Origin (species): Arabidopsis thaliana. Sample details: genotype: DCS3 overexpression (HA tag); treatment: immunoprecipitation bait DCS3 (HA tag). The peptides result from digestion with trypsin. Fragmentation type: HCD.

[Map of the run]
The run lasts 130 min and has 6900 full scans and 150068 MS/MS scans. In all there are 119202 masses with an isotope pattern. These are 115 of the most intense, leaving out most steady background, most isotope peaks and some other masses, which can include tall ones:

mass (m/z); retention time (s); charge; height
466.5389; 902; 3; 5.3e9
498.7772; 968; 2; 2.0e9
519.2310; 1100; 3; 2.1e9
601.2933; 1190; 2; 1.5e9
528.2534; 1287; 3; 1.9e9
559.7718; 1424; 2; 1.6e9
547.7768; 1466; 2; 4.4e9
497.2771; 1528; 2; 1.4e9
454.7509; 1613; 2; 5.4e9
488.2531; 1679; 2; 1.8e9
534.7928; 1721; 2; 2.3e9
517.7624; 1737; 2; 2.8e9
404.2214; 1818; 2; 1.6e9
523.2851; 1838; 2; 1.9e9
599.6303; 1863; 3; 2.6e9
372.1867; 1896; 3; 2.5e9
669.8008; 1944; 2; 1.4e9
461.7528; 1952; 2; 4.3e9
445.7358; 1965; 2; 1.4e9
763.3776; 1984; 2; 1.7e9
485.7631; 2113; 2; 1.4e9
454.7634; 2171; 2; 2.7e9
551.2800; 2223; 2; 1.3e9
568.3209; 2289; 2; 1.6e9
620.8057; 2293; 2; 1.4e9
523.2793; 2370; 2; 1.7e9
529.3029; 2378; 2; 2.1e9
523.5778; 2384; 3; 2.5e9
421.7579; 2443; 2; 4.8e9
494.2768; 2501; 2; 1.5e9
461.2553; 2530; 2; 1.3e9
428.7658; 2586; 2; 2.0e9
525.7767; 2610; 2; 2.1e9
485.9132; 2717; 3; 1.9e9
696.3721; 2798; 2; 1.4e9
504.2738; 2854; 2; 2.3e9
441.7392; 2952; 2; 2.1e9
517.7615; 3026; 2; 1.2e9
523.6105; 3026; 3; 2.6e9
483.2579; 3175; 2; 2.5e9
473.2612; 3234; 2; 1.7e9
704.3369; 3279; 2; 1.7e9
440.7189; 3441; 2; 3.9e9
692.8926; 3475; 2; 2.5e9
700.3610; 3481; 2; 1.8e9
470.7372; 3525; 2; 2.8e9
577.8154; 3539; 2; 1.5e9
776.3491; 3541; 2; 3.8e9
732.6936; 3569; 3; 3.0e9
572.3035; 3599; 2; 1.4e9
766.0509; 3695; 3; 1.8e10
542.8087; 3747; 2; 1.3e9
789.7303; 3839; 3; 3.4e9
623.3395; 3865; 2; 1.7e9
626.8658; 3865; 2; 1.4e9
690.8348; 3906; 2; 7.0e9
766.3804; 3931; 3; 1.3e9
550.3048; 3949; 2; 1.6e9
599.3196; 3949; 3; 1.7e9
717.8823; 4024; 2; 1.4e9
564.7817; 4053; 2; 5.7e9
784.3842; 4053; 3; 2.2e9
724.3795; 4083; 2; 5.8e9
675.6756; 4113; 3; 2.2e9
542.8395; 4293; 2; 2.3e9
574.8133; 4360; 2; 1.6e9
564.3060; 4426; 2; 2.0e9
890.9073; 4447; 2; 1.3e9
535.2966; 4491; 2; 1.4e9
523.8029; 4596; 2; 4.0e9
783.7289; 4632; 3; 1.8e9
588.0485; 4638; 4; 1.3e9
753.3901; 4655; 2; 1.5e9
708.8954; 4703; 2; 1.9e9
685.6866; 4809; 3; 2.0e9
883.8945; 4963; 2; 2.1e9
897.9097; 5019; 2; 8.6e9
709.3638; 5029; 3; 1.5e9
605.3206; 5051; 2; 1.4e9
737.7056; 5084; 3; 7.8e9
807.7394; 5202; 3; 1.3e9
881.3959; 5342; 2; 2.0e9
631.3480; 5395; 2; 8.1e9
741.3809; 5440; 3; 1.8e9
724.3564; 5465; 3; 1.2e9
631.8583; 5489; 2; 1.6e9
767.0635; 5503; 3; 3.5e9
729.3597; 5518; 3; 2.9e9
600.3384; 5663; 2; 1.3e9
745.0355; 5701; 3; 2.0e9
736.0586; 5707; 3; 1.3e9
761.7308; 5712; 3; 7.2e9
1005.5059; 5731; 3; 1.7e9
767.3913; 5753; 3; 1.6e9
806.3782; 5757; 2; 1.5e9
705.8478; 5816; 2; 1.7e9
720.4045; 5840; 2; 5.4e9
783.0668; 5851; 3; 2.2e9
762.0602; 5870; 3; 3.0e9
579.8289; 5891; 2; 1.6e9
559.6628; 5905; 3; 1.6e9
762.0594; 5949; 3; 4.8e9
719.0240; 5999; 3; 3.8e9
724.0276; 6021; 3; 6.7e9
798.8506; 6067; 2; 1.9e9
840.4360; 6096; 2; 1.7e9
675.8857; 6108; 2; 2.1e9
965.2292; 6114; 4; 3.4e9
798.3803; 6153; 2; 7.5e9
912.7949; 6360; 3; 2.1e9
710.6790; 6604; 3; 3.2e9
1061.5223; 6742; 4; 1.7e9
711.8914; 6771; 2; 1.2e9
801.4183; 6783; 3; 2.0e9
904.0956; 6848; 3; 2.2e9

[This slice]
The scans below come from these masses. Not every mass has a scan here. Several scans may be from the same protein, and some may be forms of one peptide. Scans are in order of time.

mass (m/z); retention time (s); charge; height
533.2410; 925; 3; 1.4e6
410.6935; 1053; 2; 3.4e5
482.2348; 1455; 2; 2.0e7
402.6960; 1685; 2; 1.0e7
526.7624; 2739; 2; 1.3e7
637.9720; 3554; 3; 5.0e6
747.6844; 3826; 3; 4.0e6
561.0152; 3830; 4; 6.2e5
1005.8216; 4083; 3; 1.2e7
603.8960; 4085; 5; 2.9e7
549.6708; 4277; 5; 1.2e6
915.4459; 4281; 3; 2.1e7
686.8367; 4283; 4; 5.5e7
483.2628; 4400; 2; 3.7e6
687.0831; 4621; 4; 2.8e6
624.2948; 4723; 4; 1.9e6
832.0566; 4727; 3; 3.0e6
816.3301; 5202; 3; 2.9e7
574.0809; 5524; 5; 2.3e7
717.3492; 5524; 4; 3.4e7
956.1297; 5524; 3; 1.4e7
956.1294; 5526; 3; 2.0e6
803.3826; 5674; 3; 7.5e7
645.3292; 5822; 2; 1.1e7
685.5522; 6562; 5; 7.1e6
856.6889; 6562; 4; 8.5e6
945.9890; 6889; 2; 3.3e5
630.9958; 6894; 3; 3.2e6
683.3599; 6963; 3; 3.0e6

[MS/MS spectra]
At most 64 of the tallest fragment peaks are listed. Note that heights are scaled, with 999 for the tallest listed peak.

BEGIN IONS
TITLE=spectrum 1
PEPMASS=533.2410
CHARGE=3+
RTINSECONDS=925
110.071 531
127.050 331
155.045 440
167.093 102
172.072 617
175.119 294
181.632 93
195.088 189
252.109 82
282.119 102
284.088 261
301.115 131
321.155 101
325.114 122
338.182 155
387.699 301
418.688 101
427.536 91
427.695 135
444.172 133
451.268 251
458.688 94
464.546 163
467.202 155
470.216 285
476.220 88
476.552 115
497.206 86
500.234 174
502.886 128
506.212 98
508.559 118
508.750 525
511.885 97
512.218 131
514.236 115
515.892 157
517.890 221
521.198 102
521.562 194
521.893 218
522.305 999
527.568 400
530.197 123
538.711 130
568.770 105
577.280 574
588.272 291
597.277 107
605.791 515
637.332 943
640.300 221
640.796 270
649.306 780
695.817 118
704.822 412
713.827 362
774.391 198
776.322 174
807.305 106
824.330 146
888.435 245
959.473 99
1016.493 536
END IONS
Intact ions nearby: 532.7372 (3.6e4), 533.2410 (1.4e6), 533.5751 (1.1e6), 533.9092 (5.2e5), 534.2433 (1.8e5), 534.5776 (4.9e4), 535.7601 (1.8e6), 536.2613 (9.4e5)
Proposed sequence: GNESGHGANHDALYR - 99%
Source protein: Beta-galactosidase (lacZ, P00722, Escherichia coli)
Ions assigned:
522.305 → y4+
637.332 → y5+
649.306 → y12++
172.072 → b2+
577.280 → y10++
1016.493 → y9+
110.071 → imm. H
508.750 → y9++
605.791 → y11++
155.045 → b2-NH3+
704.822 → y13-H2O++
527.568 → precursor-NH3+++
713.827 → y13++
387.699 → y6++
175.119 → y1+
640.796 → y12-NH3++
284.088 → b3-NH3+
451.268 → y3+
888.435 → y7+
640.300 → y12-H2O++
774.391 → y6+
195.088 → int(GH)
500.234 → y9-NH3++
338.182 → y2+
824.330 → b9+
301.115 → b3+
538.711 → b11++
530.197 → b11-NH3++
514.236 → y14+++
476.552 → y13+++ iso1
597.277 → y11-NH3++
807.305 → b9-NH3+
568.770 → y10-NH3++
167.093 → int(GH-CO)
282.119 → int(SGH)
321.155 → y2-NH3+
959.473 → y8+
476.220 → y13+++
252.109 → int(NH)

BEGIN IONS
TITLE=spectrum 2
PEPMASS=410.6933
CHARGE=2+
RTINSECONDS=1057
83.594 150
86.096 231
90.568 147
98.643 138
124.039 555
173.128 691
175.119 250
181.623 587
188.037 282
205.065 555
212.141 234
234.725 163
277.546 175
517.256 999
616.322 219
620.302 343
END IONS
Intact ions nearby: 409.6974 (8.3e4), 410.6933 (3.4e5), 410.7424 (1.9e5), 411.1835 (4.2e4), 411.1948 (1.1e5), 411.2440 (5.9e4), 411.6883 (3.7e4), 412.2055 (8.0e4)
Proposed sequence: GM[Oxidation]VPMNR - 98%
Source protein: Beta-galactosidase (lacZ, P00722, Escherichia coli)
Ions assigned:
517.256 → y4+
205.065 → b2+
175.119 → y1+
616.322 → y5+

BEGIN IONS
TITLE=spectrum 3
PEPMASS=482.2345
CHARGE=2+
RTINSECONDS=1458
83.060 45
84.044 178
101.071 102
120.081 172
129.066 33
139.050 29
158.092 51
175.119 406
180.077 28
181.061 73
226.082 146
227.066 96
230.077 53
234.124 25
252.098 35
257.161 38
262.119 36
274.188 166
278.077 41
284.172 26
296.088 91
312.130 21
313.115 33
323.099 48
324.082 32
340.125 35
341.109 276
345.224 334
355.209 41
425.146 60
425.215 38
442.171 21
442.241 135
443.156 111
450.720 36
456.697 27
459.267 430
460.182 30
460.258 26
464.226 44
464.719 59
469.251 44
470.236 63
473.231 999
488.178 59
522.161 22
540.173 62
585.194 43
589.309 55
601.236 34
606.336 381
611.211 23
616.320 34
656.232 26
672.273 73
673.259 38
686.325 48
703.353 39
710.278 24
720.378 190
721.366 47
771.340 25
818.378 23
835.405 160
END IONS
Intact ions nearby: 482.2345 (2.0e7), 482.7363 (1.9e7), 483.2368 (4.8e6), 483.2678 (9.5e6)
Proposed sequence: QN[Deamidated]NFNAVR - 98%
Source protein: Beta-galactosidase (lacZ, P00722, Escherichia coli)
Ions assigned:
473.231 → precursor-H2O++
459.267 → y4+
175.119 → y1+
606.336 → y5+
345.224 → y3+
341.109 → b3-NH3+
720.378 → y6+
84.044 → imm. Q-NH3
120.081 → imm. F
274.188 → y2+
835.405 → y7+
226.082 → b2-H2O+
442.241 → y4-NH3+
101.071 → a1+
227.066 → b2-NH3+
672.273 → b6-H2O+
488.178 → b4-NH3+
589.309 → y5-NH3+
230.077 → int(N[Deamidated]N)
158.092 → y1-NH3+
703.353 → y6-NH3+
257.161 → y2-NH3+
673.259 → b6-NH3+
262.119 → int(NF)
340.125 → b3-H2O+
601.236 → b5-H2O+
234.124 → int(NF-CO)
771.340 → b7-H2O+
818.378 → y7-NH3+

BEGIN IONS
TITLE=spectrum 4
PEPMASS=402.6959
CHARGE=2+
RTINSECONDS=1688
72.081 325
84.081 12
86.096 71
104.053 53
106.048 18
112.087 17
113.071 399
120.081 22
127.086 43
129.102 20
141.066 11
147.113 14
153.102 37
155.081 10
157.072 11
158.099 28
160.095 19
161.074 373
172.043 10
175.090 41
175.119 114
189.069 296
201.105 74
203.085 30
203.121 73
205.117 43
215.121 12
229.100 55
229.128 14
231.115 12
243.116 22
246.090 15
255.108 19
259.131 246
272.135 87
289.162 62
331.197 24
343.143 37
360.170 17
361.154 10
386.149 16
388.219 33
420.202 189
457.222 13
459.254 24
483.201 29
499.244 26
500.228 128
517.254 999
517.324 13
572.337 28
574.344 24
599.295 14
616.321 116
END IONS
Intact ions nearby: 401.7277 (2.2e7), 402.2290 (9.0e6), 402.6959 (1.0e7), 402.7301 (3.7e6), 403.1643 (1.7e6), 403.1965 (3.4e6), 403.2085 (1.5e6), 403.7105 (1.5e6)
Relative to scan 2, the neutral mass is about 15.99 Da lighter. Shared peaks include scan 2's y1+, y4+ and y5+. Shifted by that mass: that scan's b2+ to 189.069.
Proposed sequence: GMVPMNR - 99%
Source protein: Beta-galactosidase (lacZ, P00722, Escherichia coli)
Ions assigned:
517.254 → y4+
161.074 → a2+
72.081 → imm. V
189.069 → b2+
259.131 → y4++
420.202 → y3+
500.228 → y4-NH3+
616.321 → y5+
175.119 → y1+
272.135 → y2-NH3+
201.105 → int(PM-CO)
203.121 → int(MV-CO)
289.162 → y2+
229.100 → int(PM)
104.053 → imm. M
343.143 → int(PMN)
499.244 → y4-H2O+
112.087 → imm. R-NH3
246.090 → int(MN)
599.295 → y5-NH3+
231.115 → int(MV)

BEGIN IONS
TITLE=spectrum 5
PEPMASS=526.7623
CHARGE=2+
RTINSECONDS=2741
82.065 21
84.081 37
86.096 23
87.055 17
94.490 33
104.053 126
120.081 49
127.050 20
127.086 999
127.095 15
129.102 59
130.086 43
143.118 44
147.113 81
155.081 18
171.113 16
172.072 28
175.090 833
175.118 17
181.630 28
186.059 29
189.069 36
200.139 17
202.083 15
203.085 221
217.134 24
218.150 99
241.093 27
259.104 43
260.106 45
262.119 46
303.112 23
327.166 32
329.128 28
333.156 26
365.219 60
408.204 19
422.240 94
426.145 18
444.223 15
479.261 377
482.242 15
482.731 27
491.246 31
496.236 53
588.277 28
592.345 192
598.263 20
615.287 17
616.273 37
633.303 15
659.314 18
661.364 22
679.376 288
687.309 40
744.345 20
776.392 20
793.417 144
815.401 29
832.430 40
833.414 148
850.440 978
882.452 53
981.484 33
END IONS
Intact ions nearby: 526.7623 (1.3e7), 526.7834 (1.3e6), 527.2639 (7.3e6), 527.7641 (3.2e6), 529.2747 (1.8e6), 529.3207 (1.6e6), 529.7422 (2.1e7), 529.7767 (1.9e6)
Proposed sequence: AMGNSLGGFAK - 99%
Source protein: Beta-galactosidase (lacZ, P00722, Escherichia coli)
Ions assigned:
850.440 → y9+
175.090 → a2+
479.261 → y5+
679.376 → y7+
203.085 → b2+
592.345 → y6+
833.414 → y9-NH3+
793.417 → y8+
104.053 → imm. M
218.150 → y2+
422.240 → y4+
147.113 → y1+
365.219 → y3+
129.102 → y1-H2O+
120.081 → imm. F
262.119 → int(GGF)
260.106 → b3+
143.118 → int(LG-CO)
259.104 → int(GNS)
130.086 → y1-NH3+
832.430 → y9-H2O+
84.081 → imm. K-NH3
189.069 → int(MG)
981.484 → y10+
491.246 → y10++
172.072 → int(GN)
241.093 → int(GNS-H2O)
482.731 → y10-NH3++
333.156 → int(GGFA)
86.096 → imm. L/I
303.112 → int(MGN)
661.364 → y7-H2O+
776.392 → y8-NH3+
200.139 → y2-H2O+
87.055 → imm. N
171.113 → int(LG)
202.083 → int(NS)
482.242 → y10-H2O++

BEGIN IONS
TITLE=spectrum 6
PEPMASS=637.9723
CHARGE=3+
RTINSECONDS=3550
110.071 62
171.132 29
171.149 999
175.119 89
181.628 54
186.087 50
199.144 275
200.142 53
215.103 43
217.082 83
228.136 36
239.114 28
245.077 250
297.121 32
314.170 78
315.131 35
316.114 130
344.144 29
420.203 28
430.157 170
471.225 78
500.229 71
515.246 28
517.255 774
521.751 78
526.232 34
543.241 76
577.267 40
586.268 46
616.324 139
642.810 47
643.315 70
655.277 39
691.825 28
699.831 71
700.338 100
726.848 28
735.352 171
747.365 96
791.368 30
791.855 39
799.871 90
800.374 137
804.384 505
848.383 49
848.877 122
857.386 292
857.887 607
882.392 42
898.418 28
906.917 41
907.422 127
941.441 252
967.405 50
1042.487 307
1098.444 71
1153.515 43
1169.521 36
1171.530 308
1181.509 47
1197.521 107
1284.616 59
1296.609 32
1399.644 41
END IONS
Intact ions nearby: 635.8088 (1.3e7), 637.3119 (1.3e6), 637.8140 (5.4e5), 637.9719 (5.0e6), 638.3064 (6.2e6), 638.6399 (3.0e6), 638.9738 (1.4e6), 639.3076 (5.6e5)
Against scan 4, the neutral mass is about 1107.52 Da heavier. Shared peaks include that scan's y1+, y3+, y4+ and y5+.
Proposed sequence: VVDEANIETHGMVPMNR - 99%
Source protein: Beta-galactosidase (lacZ, P00722, Escherichia coli)
Ions assigned:
171.149 → a2+
517.255 → y4+
804.384 → y7+
1171.530 → y10+
1042.487 → y9+
857.386 → y15++
199.144 → b2+
941.441 → y8+
245.077 → int(DE)
735.352 → y13++
430.157 → int(DEAN)
616.324 → y5+
800.374 → y14++ iso1
316.114 → int(DEA)
848.877 → y15-NH3++
700.338 → y12++ iso1
747.365 → y6+
799.871 → y14++
175.119 → y1+
217.082 → int(DE-CO)
314.170 → b3+
471.225 → y8++
521.751 → y9++
699.831 → y12++
500.229 → y4-NH3+
643.315 → y11++ iso1
110.071 → imm. H
1284.616 → y11+
186.087 → int(AN)
848.383 → y15-H2O++
642.810 → y11++
586.268 → y10++
215.103 → int(VD)
1153.515 → y10-H2O+
906.917 → y16++
577.267 → y10-H2O++
228.136 → int(NI)
315.131 → int(EAN)
297.121 → int(EAN-H2O)
791.368 → y14-NH3++
344.144 → int(VDE)
420.203 → y3+
239.114 → int(TH)
898.418 → y16-NH3++

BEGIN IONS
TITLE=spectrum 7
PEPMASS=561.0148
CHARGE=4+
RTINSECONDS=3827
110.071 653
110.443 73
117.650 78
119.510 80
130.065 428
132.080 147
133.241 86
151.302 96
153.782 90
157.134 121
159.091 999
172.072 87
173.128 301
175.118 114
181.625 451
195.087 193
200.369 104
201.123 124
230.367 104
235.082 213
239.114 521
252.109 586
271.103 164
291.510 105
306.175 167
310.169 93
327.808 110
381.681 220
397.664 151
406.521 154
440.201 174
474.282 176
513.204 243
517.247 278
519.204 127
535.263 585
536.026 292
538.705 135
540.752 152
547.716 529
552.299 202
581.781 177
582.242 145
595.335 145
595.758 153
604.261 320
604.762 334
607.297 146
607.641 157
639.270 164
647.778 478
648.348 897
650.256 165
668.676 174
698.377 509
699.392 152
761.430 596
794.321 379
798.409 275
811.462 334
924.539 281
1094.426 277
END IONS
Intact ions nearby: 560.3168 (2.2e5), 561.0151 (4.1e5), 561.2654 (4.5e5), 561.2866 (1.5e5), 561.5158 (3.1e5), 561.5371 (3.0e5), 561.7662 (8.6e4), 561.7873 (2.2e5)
Proposed sequence: NHPSVIIWSLGNESGHGANHD - 99%
Source protein: Beta-galactosidase (lacZ, P00722, Escherichia coli)
Ions assigned:
159.091 → imm. W
648.348 → b6+
110.071 → imm. H
761.430 → b7+
252.109 → b2+
535.263 → b5+
547.716 → y11++
647.778 → y13++
794.321 → y8+
604.762 → y12++ iso1
604.261 → y12++
173.128 → int(SL-CO)
517.247 → b5-H2O+
1094.426 → y11+
513.204 → y5+
235.082 → b2-NH3+
195.087 → int(GH)
650.256 → y6+
639.270 → y13-NH3++
271.103 → y2+
397.664 → y8++
538.705 → y11-H2O++
519.204 → y10++
201.123 → int(SL)
172.072 → int(GN)

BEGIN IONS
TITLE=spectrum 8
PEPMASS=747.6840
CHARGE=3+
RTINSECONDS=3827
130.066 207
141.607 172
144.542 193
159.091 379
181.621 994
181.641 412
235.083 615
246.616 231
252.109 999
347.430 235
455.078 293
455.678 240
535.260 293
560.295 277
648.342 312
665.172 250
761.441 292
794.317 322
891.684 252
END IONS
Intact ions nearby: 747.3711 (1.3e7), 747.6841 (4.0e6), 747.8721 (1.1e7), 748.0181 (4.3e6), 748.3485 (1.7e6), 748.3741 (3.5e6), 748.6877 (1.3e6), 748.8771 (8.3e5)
Same neutral mass as scan 7, at another charge and at about the same time. The peaks in common include that scan's b2+, b5+, b6+, b7+ and y8+.
Proposed sequence: NHPSVIIWSLGNESGHGANHD - 90%
Source protein: Beta-galactosidase (lacZ, P00722, Escherichia coli)
Ions assigned:
252.109 → b2+
235.083 → b2-NH3+
159.091 → imm. W
794.317 → y8+
648.342 → b6+
535.260 → b5+
761.441 → b7+

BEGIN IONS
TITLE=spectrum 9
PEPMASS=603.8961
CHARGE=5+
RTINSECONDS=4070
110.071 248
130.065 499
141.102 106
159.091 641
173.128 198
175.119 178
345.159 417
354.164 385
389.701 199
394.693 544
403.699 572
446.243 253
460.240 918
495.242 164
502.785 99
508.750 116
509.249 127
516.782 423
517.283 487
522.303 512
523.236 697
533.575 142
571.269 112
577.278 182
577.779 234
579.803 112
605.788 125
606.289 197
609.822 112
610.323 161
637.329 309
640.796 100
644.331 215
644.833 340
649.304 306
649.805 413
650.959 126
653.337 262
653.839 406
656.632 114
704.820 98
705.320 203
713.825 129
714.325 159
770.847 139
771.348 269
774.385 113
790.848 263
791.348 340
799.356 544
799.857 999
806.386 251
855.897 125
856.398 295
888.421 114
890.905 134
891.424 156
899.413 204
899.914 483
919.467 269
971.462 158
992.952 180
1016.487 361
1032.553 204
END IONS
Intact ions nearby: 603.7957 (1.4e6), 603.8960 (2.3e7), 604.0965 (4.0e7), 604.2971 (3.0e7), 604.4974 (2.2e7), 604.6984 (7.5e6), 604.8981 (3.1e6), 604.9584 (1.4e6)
Compared with scan 1, the neutral mass is about 1417.74 Da heavier. Recurring here: that scan's y5+, y6+, y9+, y9++, y10++, y11++, y12++ and y13++.
Proposed sequence: DRNHPSVIIWSLGNESGHGANHDALYR - 99%
Source protein: Beta-galactosidase (lacZ, P00722, Escherichia coli)
Ions assigned:
799.857 → y15++ iso1
460.240 → b8++
523.236 → b4+
159.091 → imm. W
403.699 → b7++
394.693 → b7-H2O++
799.356 → y15++
522.303 → y4+
517.283 → b9++ iso1
516.782 → b9++
345.159 → b6-H2O++
649.805 → y12++ iso1
653.839 → b11++ iso1
354.164 → b6++
1016.487 → y9+
644.833 → b11-H2O++ iso1
791.348 → y15-NH3++ iso1
637.329 → y5+
649.304 → y12++
919.467 → b8+
790.848 → y15-NH3++
653.337 → b11++
806.386 → b7+
110.071 → imm. H
577.779 → y10++ iso1
644.331 → b11-H2O++
1032.553 → b9+
899.413 → y17++
577.278 → y10++
175.119 → y1+
495.242 → a4+
610.323 → b10++ iso1
714.325 → y13++ iso1
770.847 → y14++
890.905 → y17-NH3++
713.825 → y13++
509.249 → y9++ iso1
605.788 → y11++
855.897 → y16++
508.750 → y9++
774.385 → y6+
609.822 → b10++
640.796 → y12-NH3++
704.820 → y13-H2O++

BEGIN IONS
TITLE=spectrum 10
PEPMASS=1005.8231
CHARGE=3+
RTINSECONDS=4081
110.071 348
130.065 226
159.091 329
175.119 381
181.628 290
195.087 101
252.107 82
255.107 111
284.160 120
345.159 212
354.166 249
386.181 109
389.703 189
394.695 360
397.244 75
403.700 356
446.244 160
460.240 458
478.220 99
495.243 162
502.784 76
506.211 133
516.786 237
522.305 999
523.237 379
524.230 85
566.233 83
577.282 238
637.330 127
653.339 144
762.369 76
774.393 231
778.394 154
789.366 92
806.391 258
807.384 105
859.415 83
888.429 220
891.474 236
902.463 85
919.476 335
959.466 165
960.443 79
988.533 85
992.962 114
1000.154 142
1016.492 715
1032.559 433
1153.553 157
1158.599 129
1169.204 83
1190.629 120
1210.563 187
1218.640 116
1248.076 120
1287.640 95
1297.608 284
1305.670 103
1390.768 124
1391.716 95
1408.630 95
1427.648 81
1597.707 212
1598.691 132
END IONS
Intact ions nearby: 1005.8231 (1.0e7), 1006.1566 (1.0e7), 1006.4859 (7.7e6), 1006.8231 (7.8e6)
Same neutral mass as scan 9, in a different charge state and at about the same time. The peaks in common include scan 9's b9++, b11++, y1+, y4+, y5+, y6+, y9+ and y10++.
Proposed sequence: DRNHPSVIIWSLGNESGHGANHDALYR - 99%
Source protein: Beta-galactosidase (lacZ, P00722, Escherichia coli)
Ions assigned:
522.305 → y4+
1016.492 → y9+
460.240 → b8++
1032.559 → b9+
175.119 → y1+
523.237 → b4+
394.695 → b7-H2O++
403.700 → b7++
110.071 → imm. H
919.476 → b8+
159.091 → imm. W
1297.608 → y12+
806.391 → b7+
354.166 → b6++
577.282 → y10++
516.786 → b9++
774.393 → y6+
888.429 → y7+
345.159 → b6-H2O++
1597.707 → y15+
1210.563 → y11+
959.466 → y8+
495.243 → a4+
1153.553 → y10+
778.394 → a7+
653.339 → b11++
1000.154 → precursor-NH3+++
506.211 → b4-NH3+
637.330 → y5+
284.160 → int(PSV)
1218.640 → b10+
255.107 → b2-NH3+
386.181 → b3+
1305.670 → b11+
195.087 → int(GH)
1408.630 → y13-H2O+
789.366 → b7-NH3+
252.107 → int(NH)
397.244 → int(PSVI)

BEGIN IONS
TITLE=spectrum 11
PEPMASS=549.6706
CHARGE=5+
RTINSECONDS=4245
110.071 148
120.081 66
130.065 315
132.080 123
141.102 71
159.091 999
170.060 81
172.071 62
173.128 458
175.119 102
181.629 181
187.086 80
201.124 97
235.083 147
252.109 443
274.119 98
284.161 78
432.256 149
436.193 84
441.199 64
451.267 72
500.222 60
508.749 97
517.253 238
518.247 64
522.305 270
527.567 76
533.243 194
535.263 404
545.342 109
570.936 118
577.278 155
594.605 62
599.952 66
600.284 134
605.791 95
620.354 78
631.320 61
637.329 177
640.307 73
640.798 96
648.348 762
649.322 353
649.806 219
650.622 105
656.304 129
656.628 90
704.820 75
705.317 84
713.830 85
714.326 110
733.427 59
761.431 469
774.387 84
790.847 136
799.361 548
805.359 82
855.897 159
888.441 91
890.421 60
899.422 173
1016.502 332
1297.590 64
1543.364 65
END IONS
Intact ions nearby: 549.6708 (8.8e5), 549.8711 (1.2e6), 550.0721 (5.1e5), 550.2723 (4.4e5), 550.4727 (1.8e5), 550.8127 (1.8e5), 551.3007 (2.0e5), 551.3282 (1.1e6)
Against scan 9, this peptide measures about 271.13 Da lighter. Shared peaks include that scan's y9+, y9++, y10++, y11++, y13++, y15++, y16++ and y17++. Moved by the same mass: that scan's b4+ to 252.109 (b2+ here), b7+ to 535.263 (b5+ here), b8+ to 648.348 (b6+ here), b9+ to 761.431 (b7+ here).
Proposed sequence: NHPSVIIWSLGNESGHGANHDALYR - 99%
Source protein: Beta-galactosidase (lacZ, P00722, Escherichia coli)
Ions assigned:
159.091 → imm. W
648.348 → b6+
799.361 → y15++
761.431 → b7+
173.128 → int(SL-CO)
252.109 → b2+
535.263 → b5+
1016.502 → y9+
522.305 → y4+
517.253 → b5-H2O+
533.243 → y15+++
637.329 → y5+
899.422 → y17++
855.897 → y16++
577.278 → y10++
110.071 → imm. H
235.083 → b2-NH3+
790.847 → y15-NH3++
600.284 → y17+++ iso1
570.936 → y16+++
714.326 → y13++ iso1
175.119 → y1+
274.119 → int(WS)
508.749 → y9++
201.124 → int(SL)
640.798 → y12-NH3++
605.791 → y11++
888.441 → y7+
713.830 → y13++
774.387 → y6+
436.193 → b4+
705.317 → y13-NH3++
620.354 → a6+
284.161 → int(PSV)
704.820 → y13-H2O++
640.307 → y12-H2O++
451.267 → y3+
599.952 → y17+++
1297.590 → y12+
172.071 → int(GN)
631.320 → b6-NH3+
890.421 → y17-H2O++

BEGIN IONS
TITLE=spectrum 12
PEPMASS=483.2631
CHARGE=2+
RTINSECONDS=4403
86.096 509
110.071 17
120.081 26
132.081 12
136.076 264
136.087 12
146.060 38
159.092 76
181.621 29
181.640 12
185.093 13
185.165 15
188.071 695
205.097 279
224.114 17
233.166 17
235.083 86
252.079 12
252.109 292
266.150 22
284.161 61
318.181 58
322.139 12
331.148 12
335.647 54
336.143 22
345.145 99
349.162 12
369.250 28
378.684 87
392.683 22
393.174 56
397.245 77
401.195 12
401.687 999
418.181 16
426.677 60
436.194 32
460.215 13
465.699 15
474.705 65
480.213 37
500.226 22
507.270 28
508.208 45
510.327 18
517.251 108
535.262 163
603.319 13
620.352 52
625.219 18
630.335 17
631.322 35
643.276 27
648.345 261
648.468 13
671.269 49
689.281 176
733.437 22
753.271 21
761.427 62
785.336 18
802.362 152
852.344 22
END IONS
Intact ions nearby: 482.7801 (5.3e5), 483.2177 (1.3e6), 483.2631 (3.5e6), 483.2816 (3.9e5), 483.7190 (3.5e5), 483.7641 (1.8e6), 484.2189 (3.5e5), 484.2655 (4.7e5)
Compared with scan 7, this peptide measures about 1275.52 Da lighter. The peaks in common include scan 7's b2+, b5+, b6+ and b7+.
Proposed sequence: NHPSVIIW - 99%
Source protein: Beta-galactosidase (lacZ, P00722, Escherichia coli)
Ions assigned:
86.096 → imm. L/I
252.109 → b2+
205.097 → y1+
648.345 → b6+
535.262 → b5+
517.251 → b5-H2O+
235.083 → b2-NH3+
397.245 → int(PSVI)
159.092 → imm. W
761.427 → b7+
284.161 → int(PSV)
318.181 → y2+
620.352 → a6+
631.322 → b6-NH3+
436.194 → b4+
507.270 → a5+
266.150 → int(PSV-H2O)
733.437 → a7+
510.327 → int(PSVII)
630.335 → b6-H2O+
224.114 → a2+
110.071 → imm. H
418.181 → b4-H2O+
349.162 → b3+
331.148 → b3-H2O+

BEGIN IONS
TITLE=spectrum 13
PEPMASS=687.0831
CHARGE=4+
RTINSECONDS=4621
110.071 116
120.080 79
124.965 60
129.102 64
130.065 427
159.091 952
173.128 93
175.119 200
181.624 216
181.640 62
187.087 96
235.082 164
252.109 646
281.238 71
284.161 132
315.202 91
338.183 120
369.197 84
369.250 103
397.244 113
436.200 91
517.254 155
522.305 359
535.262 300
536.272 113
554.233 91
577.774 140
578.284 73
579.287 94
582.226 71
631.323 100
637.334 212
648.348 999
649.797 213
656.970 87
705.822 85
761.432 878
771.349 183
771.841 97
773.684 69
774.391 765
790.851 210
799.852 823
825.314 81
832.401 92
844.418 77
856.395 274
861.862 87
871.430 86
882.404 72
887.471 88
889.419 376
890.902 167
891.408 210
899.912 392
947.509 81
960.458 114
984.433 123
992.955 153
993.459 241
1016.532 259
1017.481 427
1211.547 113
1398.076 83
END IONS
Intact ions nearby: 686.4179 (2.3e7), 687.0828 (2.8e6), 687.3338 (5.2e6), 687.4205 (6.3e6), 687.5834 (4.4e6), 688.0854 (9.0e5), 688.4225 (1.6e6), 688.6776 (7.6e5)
Relative to scan 11, the neutral mass is about 0.99 Da heavier. The peaks in common include that scan's b4+, b5+, b6+, b7+, y1+, y4+, y5+ and y6+. Moved by the same mass, divided by the ion's charge: that scan's y7+ to 889.419, y9+ to 1017.481, y10++ to 577.774, y15++ to 799.852, y16++ to 856.395.
Proposed sequence: NHPSVIIWSLGNESGHGAN[Deamidated]HDALYR - 99%
Source protein: Beta-galactosidase (lacZ, P00722, Escherichia coli)
Ions assigned:
648.348 → b6+
159.091 → imm. W
761.432 → b7+
799.852 → y15++
774.391 → y6+
252.109 → b2+
1017.481 → y9+
899.912 → y17++
889.419 → y7+
522.305 → y4+
535.262 → b5+
856.395 → y16++
1016.532 → b9-H2O+
993.459 → y18++ iso1
649.797 → y12++
637.334 → y5+
891.408 → y17-NH3++
790.851 → y15-H2O++
175.119 → y1+
771.349 → y14++
890.902 → y17-H2O++
235.082 → b2-NH3+
517.254 → b5-H2O+
992.955 → y18++
577.774 → y10++
284.161 → int(PSV)
984.433 → y18-NH3++
338.183 → y2+
110.071 → imm. H
960.458 → y8+
397.244 → int(PSVI)
1211.547 → y11+
631.323 → b6-NH3+
436.200 → b4+
947.509 → b8+

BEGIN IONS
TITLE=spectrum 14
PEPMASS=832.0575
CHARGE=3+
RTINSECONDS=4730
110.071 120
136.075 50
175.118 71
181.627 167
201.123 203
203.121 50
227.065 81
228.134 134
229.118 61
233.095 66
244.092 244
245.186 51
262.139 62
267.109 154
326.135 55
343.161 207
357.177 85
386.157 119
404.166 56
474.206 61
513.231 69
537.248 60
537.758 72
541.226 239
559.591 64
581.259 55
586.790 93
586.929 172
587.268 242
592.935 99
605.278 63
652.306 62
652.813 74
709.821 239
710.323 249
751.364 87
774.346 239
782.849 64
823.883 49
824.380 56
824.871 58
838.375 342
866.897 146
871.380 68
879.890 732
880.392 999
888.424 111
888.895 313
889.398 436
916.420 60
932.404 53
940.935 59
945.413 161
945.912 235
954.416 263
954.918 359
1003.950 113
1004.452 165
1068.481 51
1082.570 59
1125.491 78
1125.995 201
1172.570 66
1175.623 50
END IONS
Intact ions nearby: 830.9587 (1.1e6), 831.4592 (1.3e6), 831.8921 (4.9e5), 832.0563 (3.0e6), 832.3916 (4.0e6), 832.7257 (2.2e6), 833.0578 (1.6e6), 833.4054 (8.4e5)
Proposed sequence: HEHHPLHGQVMDEQTMVQDIL - 99%
Source protein: Beta-galactosidase (lacZ, P00722, Escherichia coli)
Ions assigned:
880.392 → b15-NH3++
879.890 → b15-H2O++
889.398 → b15++ iso1
954.918 → b16++ iso1
838.375 → b14++
888.895 → b15++
954.416 → b16++
710.323 → b12++ iso1
244.092 → int(QD)
541.226 → b4+
709.821 → b12++
774.346 → b13++
945.912 → b16-NH3++
343.161 → int(VQD)
201.123 → int(DI-CO)
1125.995 → b19++ iso1
1004.452 → b17++ iso1
945.413 → b16-H2O++
267.109 → b2+
228.134 → int(QV)
110.071 → imm. H
386.157 → b3-H2O+
1003.950 → b17++
888.424 → b7+
586.790 → b10++
751.364 → b6+
357.177 → int(QDI)
1125.491 → b19++
652.813 → b11++ iso1
513.231 → a4+
233.095 → int(TM)
1172.570 → b10+
652.306 → b11++
229.118 → int(DI)
537.248 → b9++
404.166 → b3+
245.186 → y2+

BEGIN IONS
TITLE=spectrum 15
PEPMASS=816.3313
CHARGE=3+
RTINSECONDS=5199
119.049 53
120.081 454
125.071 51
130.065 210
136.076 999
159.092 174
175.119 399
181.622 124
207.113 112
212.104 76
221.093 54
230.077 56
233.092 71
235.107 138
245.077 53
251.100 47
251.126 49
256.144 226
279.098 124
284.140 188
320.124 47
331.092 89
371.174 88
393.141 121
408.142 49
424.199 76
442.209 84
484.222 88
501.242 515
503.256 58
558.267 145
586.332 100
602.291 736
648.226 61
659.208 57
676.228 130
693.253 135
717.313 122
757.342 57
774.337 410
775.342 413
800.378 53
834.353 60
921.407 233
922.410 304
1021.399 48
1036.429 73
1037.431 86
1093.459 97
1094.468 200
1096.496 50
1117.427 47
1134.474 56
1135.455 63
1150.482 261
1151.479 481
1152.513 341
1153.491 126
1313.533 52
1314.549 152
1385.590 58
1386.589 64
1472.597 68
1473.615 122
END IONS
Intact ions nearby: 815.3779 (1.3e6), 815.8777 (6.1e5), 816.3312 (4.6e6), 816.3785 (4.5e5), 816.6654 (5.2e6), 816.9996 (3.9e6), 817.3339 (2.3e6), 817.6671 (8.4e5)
Proposed sequence: YDENGNPWSAYGGDFGDTPNDR - 99%
Source protein: Beta-galactosidase (lacZ, P00722, Escherichia coli)
Ions assigned:
136.076 → imm. Y
602.291 → y5+
501.242 → y4+
120.081 → imm. F
775.342 → y7+ iso1
774.337 → y7+
175.119 → y1+
1150.482 → y11+
921.407 → y8+
256.144 → int(PW-CO)
284.140 → int(PW)
159.092 → imm. W
235.107 → int(AY)
693.253 → b6+
676.228 → b6-NH3+
279.098 → b2+
717.313 → y6+
393.141 → int(YGGD)
207.113 → int(AY-CO)
1093.459 → y10+
371.174 → int(PWS)
484.222 → y4-NH3+
1037.431 → y9+ iso1
442.209 → int(PWSA)
212.104 → int(NP)
1036.429 → y9+
230.077 → int(ND)
221.093 → int(YG)
245.077 → int(DE)
1313.533 → y12+
408.142 → b3+
251.126 → y4++
1117.427 → b10-NH3+
251.100 → a2+
320.124 → int(GDF)

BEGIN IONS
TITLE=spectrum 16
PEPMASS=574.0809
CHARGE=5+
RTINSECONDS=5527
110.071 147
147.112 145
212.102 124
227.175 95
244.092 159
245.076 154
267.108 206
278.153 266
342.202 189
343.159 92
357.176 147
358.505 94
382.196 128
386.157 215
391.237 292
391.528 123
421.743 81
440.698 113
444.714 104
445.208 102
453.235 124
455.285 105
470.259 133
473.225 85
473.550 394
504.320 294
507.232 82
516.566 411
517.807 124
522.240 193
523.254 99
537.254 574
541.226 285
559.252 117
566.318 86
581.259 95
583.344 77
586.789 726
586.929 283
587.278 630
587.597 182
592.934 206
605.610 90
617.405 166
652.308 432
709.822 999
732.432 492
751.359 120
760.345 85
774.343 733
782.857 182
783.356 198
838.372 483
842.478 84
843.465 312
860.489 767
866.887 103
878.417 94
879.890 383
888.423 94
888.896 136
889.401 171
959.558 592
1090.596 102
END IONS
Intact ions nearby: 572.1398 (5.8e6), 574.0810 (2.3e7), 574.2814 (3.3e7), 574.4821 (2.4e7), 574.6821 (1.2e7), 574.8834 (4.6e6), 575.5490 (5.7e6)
Against scan 14, this peptide measures about 372.22 Da heavier. Recurring here: scan 14's b7+, b9++, b10++, b11++, b12++, b13++, b14++ and b15++. Shifted by that mass: that scan's y2+ to 617.405 (y5+ here).
Proposed sequence: HEHHPLHGQVMDEQTMVQDILLMK - 99%
Source protein: Beta-galactosidase (lacZ, P00722, Escherichia coli)
Ions assigned:
709.822 → b12++
860.489 → y7+
774.343 → b13++
586.789 → b10++
959.558 → y8+
537.254 → b9++
732.432 → y6+
838.372 → b14++
652.308 → b11++
516.566 → b13+++
473.550 → b12+++
879.890 → b15-H2O++
843.465 → y7-NH3+
504.320 → y4+
391.237 → y3+
541.226 → b4+
278.153 → y2+
386.157 → b3-H2O+
592.934 → b15+++
267.108 → b2+
342.202 → int(DIL)
889.401 → b15++ iso1
617.405 → y5+
244.092 → int(QD)
245.076 → int(DE)
110.071 → imm. H
357.176 → int(QDI)
147.112 → y1+
888.896 → b15++
470.259 → int(QDIL)
391.528 → b10+++
751.359 → b6+
559.252 → b14+++
455.285 → int(DILL)
444.714 → b7++
1090.596 → y9+
227.175 → int(IL)
888.423 → b7+
358.505 → b9+++
343.159 → int(VQD)
473.225 → b8++
842.478 → y7-H2O+
421.743 → y7-H2O++

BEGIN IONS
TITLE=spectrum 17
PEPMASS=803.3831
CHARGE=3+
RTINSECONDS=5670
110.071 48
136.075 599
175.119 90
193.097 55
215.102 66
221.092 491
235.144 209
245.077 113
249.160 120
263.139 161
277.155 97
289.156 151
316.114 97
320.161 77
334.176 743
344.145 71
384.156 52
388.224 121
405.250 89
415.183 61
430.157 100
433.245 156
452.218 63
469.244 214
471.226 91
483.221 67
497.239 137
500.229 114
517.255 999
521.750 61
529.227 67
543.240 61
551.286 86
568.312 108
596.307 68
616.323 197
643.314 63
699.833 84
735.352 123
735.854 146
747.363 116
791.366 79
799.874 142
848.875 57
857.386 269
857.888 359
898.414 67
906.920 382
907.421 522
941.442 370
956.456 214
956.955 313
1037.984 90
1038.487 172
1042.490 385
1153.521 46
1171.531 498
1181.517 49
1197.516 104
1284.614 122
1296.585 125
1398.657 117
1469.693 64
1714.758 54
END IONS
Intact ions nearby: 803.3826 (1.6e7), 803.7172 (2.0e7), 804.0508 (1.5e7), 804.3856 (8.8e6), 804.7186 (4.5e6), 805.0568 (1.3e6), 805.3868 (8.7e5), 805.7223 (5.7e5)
Compared with scan 6, the neutral mass is about 496.23 Da heavier. Recurring here: scan 6's y9++, y10+, y11+, y12++, y13++, y14++, y15++ and y16++.
Proposed sequence: YGLYVVDEANIETHGMVPMNR - 99%
Source protein: Beta-galactosidase (lacZ, P00722, Escherichia coli)
Ions assigned:
517.255 → y4+
334.176 → b3+
136.075 → imm. Y
907.421 → y16++ iso1
1171.531 → y10+
221.092 → b2+
1042.490 → y9+
906.920 → y16++
941.442 → y8+
857.888 → y15++ iso1
956.955 → y17++ iso1
857.386 → y15++
469.244 → a4+
956.456 → y17++
235.144 → int(YV-CO)
616.323 → y5+
1038.487 → y18++ iso1
263.139 → int(YV)
433.245 → int(GLYV)
735.854 → y13++ iso1
799.874 → y14++
497.239 → b4+
735.352 → y13++
1284.614 → y11+
249.160 → int(LY-CO)
1398.657 → y12+
747.363 → y6+
500.229 → y4-NH3+
245.077 → int(DE)
568.312 → a5+
430.157 → int(DEAN)
277.155 → int(LY)
316.114 → int(DEA)
471.226 → y8++
1037.984 → y18++
175.119 → y1+
699.833 → y12++
791.366 → y14-NH3++
344.145 → int(VDE)
596.307 → b5+
898.414 → y16-NH3++
215.102 → int(VD)
1469.693 → y13+
415.183 → int(VDEA)
521.750 → y9++
848.875 → y15-NH3++
193.097 → a2+
110.071 → imm. H
1153.521 → y10-H2O+

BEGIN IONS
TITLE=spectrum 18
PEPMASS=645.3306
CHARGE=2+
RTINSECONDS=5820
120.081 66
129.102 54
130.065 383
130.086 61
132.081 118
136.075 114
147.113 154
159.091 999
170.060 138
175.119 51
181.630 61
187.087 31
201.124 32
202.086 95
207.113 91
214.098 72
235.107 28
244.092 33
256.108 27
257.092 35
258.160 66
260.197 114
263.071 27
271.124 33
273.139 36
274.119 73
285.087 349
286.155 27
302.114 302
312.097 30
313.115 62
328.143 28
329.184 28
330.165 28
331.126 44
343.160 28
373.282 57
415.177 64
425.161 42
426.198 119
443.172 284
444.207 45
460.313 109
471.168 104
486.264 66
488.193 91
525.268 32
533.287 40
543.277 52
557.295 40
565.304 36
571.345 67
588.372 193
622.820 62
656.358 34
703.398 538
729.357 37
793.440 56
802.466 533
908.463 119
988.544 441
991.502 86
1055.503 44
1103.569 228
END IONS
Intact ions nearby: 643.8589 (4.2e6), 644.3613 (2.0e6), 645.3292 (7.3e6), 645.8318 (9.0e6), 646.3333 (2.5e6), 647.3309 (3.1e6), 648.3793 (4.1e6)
Proposed sequence: WDWVDQSLIK - 99%
Source protein: Beta-galactosidase (lacZ, P00722, Escherichia coli)
Ions assigned:
159.091 → imm. W
703.398 → y6+
802.466 → y7+
988.544 → y8+
302.114 → b2+
1103.569 → y9+
588.372 → y5+
147.113 → y1+
260.197 → y2+
460.313 → y4+
488.193 → b3+
274.119 → a2+
571.345 → y5-NH3+
486.264 → y8-NH3++
258.160 → int(WV-CO)
313.115 → int(DQS-H2O)
130.086 → y1-NH3+
373.282 → y3+
129.102 → y1-H2O+
444.207 → int(DQSL)
331.126 → int(DQS)
244.092 → int(DQ)
201.124 → int(SL)
329.184 → int(QSL)
343.160 → int(VDQ)
286.155 → int(WV)

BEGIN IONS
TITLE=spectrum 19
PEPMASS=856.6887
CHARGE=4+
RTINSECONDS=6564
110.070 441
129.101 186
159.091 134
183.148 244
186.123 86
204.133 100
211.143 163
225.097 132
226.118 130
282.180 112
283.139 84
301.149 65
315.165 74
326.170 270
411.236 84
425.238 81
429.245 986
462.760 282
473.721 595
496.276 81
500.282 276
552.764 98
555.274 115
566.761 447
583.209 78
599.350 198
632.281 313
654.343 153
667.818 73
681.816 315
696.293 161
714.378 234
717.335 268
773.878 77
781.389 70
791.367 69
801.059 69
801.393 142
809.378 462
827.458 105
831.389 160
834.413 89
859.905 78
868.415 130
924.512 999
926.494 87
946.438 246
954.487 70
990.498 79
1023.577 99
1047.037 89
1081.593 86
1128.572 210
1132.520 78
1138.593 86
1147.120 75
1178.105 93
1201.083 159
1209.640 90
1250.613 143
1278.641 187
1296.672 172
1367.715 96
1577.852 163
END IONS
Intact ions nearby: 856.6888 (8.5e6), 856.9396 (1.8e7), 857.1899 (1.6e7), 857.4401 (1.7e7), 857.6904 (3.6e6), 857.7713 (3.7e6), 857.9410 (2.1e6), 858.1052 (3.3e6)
Proposed sequence: HSDNELLHWMVALDGKPLASGEVPLDVAPQGK - 99%
Source protein: Beta-galactosidase (lacZ, P00722, Escherichia coli)
Ions assigned:
924.512 → y9+
429.245 → y4+
473.721 → b8++
809.378 → b7+
566.761 → b9++
110.070 → imm. H
681.816 → b11++
632.281 → b10++
462.760 → y9++
500.282 → y5+
326.170 → int(EVP)
717.335 → b12++
946.438 → b8+
183.148 → int(PL-CO)
714.378 → y7+
599.350 → y6+
129.101 → y1-H2O+
1296.672 → y13+
211.143 → int(PL)
1577.852 → y16+
696.293 → b6+
831.389 → b14++
1201.083 → b22++
1250.613 → b23++
801.393 → b22+++ iso1
159.091 → imm. W
225.097 → b2+
226.118 → int(PQ)
555.274 → int(PLASGE)
282.180 → int(PLA)
827.458 → y8+
204.133 → y2+
1023.577 → y10+
1367.715 → y14+
1209.640 → y12+
186.123 → y2-H2O+
411.236 → y4-H2O+
283.139 → int(PQG)
425.238 → int(VPLD)
496.276 → int(PLDVA)
1132.520 → b9+
859.905 → b15++
583.209 → b5+
773.878 → b13++
315.165 → y3-NH3+
791.367 → b7-H2O+
801.059 → b22+++
301.149 → int(DGK)

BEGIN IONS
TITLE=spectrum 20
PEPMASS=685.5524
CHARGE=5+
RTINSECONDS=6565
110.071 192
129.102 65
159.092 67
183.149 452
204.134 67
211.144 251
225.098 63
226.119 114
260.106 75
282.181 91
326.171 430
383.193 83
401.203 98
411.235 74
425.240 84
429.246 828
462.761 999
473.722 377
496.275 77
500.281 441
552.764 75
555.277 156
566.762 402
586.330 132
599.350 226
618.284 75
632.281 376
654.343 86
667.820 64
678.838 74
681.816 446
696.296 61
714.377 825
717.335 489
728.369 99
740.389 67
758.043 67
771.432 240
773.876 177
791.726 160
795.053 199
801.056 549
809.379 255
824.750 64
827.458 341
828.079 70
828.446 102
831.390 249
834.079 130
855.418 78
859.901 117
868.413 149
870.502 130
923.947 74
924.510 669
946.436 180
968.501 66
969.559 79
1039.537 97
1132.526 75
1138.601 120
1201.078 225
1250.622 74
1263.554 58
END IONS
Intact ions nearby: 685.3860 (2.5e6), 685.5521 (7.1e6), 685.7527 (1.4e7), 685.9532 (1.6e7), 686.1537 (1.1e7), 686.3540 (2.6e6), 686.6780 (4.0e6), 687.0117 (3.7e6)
Same neutral mass as scan 19, in a different charge state and at about the same time. Recurring here: scan 19's y2+, y4+, y5+, y6+, y7+, y8+, y9+ and y9++.
Proposed sequence: HSDNELLHWMVALDGKPLASGEVPLDVAPQGK - 99%
Source protein: Beta-galactosidase (lacZ, P00722, Escherichia coli)
Ions assigned:
462.761 → y9++
429.246 → y4+
714.377 → y7+
924.510 → y9+
801.056 → b22+++
717.335 → b12++
183.149 → int(PL-CO)
681.816 → b11++
500.281 → y5+
326.171 → int(EVP)
566.762 → b9++
473.722 → b8++
632.281 → b10++
827.458 → y8+
809.379 → b7+
211.144 → int(PL)
831.390 → b14++
599.350 → y6+
1201.078 → b22++
110.071 → imm. H
946.436 → b8+
773.876 → b13++
555.277 → int(PLASGE)
834.079 → b23+++
859.901 → b15++
226.119 → int(PQ)
282.181 → int(PLA)
425.240 → int(VPLD)
383.193 → int(GEVP)
496.275 → int(PLDVA)
1132.526 → b9+
1250.622 → b23++
411.235 → y4-H2O+
923.947 → b16++
204.134 → y2+
159.092 → imm. W
758.043 → b21+++
129.102 → y1-H2O+
225.098 → b2+
696.296 → b6+
1263.554 → b10+

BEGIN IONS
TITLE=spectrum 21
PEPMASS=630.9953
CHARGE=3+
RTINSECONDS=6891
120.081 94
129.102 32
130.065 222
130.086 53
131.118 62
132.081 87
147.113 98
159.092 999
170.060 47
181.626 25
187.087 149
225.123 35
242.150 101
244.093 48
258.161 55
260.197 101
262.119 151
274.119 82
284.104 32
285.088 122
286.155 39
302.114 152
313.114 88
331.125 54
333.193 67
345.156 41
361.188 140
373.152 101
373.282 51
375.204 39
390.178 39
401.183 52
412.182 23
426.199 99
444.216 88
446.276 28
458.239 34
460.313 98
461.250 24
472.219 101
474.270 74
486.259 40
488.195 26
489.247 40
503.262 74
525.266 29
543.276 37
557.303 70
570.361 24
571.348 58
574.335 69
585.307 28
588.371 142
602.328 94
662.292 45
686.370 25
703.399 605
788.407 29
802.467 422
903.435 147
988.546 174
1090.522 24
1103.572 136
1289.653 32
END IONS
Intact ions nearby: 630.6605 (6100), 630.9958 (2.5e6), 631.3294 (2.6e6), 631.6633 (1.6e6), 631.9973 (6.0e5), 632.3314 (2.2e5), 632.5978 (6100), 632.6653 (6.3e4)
Against scan 18, this peptide measures about 601.32 Da heavier. Shared peaks include scan 18's y2+, y3+, y4+, y5+, y6+, y7+, y8+ and y9+. Shifted by that mass: that scan's b2+ to 903.435 (b8+ here).
Proposed sequence: LQGGFVWDWVDQSLIK - 99%
Source protein: Beta-galactosidase (lacZ, P00722, Escherichia coli)
Ions assigned:
159.092 → imm. W
703.399 → y6+
802.467 → y7+
988.546 → y8+
302.114 → int(WD)
262.119 → int(GGF)
903.435 → b8+
588.371 → y5+
361.188 → int(GGFV)
1103.572 → y9+
242.150 → b2+
260.197 → y2+
460.313 → y4+
147.113 → y1+
120.081 → imm. F
602.328 → b6+
313.114 → int(DQS-H2O)
274.119 → int(WD-CO)
503.262 → b5+
574.335 → a6+
571.348 → y5-NH3+
258.161 → int(VW-CO)
331.125 → int(DQS)
130.086 → y1-NH3+
401.183 → int(VWD)
373.282 → y3+
244.093 → int(DQ)
486.259 → y8-NH3++
390.178 → int(QGGF)
286.155 → int(VW)
225.123 → b2-NH3+
129.102 → y1-H2O+
1289.653 → y10+
788.407 → b7+
585.307 → b6-NH3+
488.195 → int(WDW)
686.370 → y6-NH3+
570.361 → y5-H2O+

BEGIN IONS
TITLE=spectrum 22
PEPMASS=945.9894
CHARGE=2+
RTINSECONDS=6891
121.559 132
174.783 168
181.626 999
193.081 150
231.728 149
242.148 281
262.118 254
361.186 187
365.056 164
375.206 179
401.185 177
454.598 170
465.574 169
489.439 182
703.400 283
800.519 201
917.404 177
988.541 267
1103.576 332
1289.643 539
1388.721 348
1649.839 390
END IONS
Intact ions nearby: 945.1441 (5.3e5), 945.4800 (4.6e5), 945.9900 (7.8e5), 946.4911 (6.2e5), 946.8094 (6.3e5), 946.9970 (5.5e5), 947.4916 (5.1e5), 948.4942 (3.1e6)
Same neutral mass as scan 21, at another charge and at about the same time. The peaks in common include scan 21's b2+, y6+, y8+, y9+ and y10+.
Proposed sequence: LQGGFVWDWVDQSLIK - 90%
Source protein: Beta-galactosidase (lacZ, P00722, Escherichia coli)
Ions assigned:
1289.643 → y10+
1649.839 → y14+
1388.721 → y11+
1103.576 → y9+
703.400 → y6+
242.148 → b2+
988.541 → y8+
262.118 → int(GGF)
361.186 → int(GGFV)
401.185 → int(VWD)

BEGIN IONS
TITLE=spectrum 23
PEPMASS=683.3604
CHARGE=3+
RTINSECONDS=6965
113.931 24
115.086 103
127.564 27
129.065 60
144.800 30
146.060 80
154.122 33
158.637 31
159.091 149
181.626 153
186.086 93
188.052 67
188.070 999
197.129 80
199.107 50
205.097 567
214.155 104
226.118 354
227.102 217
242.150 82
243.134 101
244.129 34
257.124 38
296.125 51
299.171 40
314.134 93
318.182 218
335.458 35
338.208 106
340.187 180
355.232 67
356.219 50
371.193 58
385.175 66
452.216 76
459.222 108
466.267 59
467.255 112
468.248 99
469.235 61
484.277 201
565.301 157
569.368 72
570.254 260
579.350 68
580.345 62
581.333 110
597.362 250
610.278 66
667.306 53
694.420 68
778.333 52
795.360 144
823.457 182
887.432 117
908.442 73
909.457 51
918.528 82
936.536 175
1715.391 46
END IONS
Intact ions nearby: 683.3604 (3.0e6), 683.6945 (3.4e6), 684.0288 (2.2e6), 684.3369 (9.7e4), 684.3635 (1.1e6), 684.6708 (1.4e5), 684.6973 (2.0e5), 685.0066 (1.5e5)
Proposed sequence: QLIELPELPQPESAGQLW - 99%
Source protein: Beta-galactosidase (lacZ, P00722, Escherichia coli)
Ions assigned:
205.097 → y1+
570.254 → int(PESAGQ)
597.362 → b5+
318.182 → y2+
484.277 → b4+
823.457 → b7+
340.187 → int(ELP)
936.536 → b8+
565.301 → int(PELPQ)
159.091 → imm. W
887.432 → y8+
467.255 → b4-NH3+
338.208 → b3-NH3+
214.155 → a2+
468.248 → int(ELPQ)
314.134 → int(PES)
242.150 → b2+
918.528 → b8-H2O+
452.216 → int(PQPE)
569.368 → a5+
694.420 → b6+
579.350 → b5-H2O+
355.232 → b3+
385.175 → int(PESA)
466.267 → b4-H2O+
296.125 → int(PES-H2O)
356.219 → int(LIE)
299.171 → int(GQL)
257.124 → int(AGQ)

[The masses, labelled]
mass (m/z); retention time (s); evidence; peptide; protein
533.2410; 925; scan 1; GNESGHGANHDALYR; lacZ
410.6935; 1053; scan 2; GM[Oxidation]VPMNR; lacZ
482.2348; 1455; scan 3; QN[Deamidated]NFNAVR; lacZ
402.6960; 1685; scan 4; GMVPMNR; lacZ
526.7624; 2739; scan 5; AMGNSLGGFAK; lacZ
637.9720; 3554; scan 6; VVDEANIETHGMVPMNR; lacZ
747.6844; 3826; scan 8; NHPSVIIWSLGNESGHGANHD; lacZ
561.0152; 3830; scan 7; NHPSVIIWSLGNESGHGANHD; lacZ
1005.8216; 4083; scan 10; DRNHPSVIIWSLGNESGHGANHDALYR; lacZ
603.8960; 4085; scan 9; DRNHPSVIIWSLGNESGHGANHDALYR; lacZ
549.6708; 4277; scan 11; NHPSVIIWSLGNESGHGANHDALYR; lacZ
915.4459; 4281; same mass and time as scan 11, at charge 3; NHPSVIIWSLGNESGHGANHDALYR; lacZ
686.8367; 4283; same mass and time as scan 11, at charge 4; NHPSVIIWSLGNESGHGANHDALYR; lacZ
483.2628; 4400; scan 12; NHPSVIIW; lacZ
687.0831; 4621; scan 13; NHPSVIIWSLGNESGHGAN[Deamidated]HDALYR; lacZ
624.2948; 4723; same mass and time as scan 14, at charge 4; HEHHPLHGQVMDEQTMVQDIL; lacZ
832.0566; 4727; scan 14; HEHHPLHGQVMDEQTMVQDIL; lacZ
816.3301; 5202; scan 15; YDENGNPWSAYGGDFGDTPNDR; lacZ
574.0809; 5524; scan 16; HEHHPLHGQVMDEQTMVQDILLMK; lacZ
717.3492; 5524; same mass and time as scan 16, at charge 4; HEHHPLHGQVMDEQTMVQDILLMK; lacZ
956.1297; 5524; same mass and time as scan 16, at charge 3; HEHHPLHGQVMDEQTMVQDILLMK; lacZ
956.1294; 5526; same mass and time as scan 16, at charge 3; HEHHPLHGQVMDEQTMVQDILLMK; lacZ
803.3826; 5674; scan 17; YGLYVVDEANIETHGMVPMNR; lacZ
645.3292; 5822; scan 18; WDWVDQSLIK; lacZ
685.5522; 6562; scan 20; HSDNELLHWMVALDGKPLASGEVPLDVAPQGK; lacZ
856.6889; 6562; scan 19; HSDNELLHWMVALDGKPLASGEVPLDVAPQGK; lacZ
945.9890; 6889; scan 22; LQGGFVWDWVDQSLIK; lacZ
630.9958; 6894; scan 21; LQGGFVWDWVDQSLIK; lacZ
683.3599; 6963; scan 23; QLIELPELPQPESAGQLW; lacZ

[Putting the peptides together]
- Scans 1, 2, 3, 4, 5, 6, 7, 8, 9, 10, 11, 12, 13, 14, 15, 16, 17, 18, 19, 20, 21, 22 and 23: 17 peptides of Beta-galactosidase (lacZ, P00722, Escherichia coli). These scans cover residues 358-389, 406-426, 448-474, 542-552, 563-600 and 647-696 of its 1024 residues.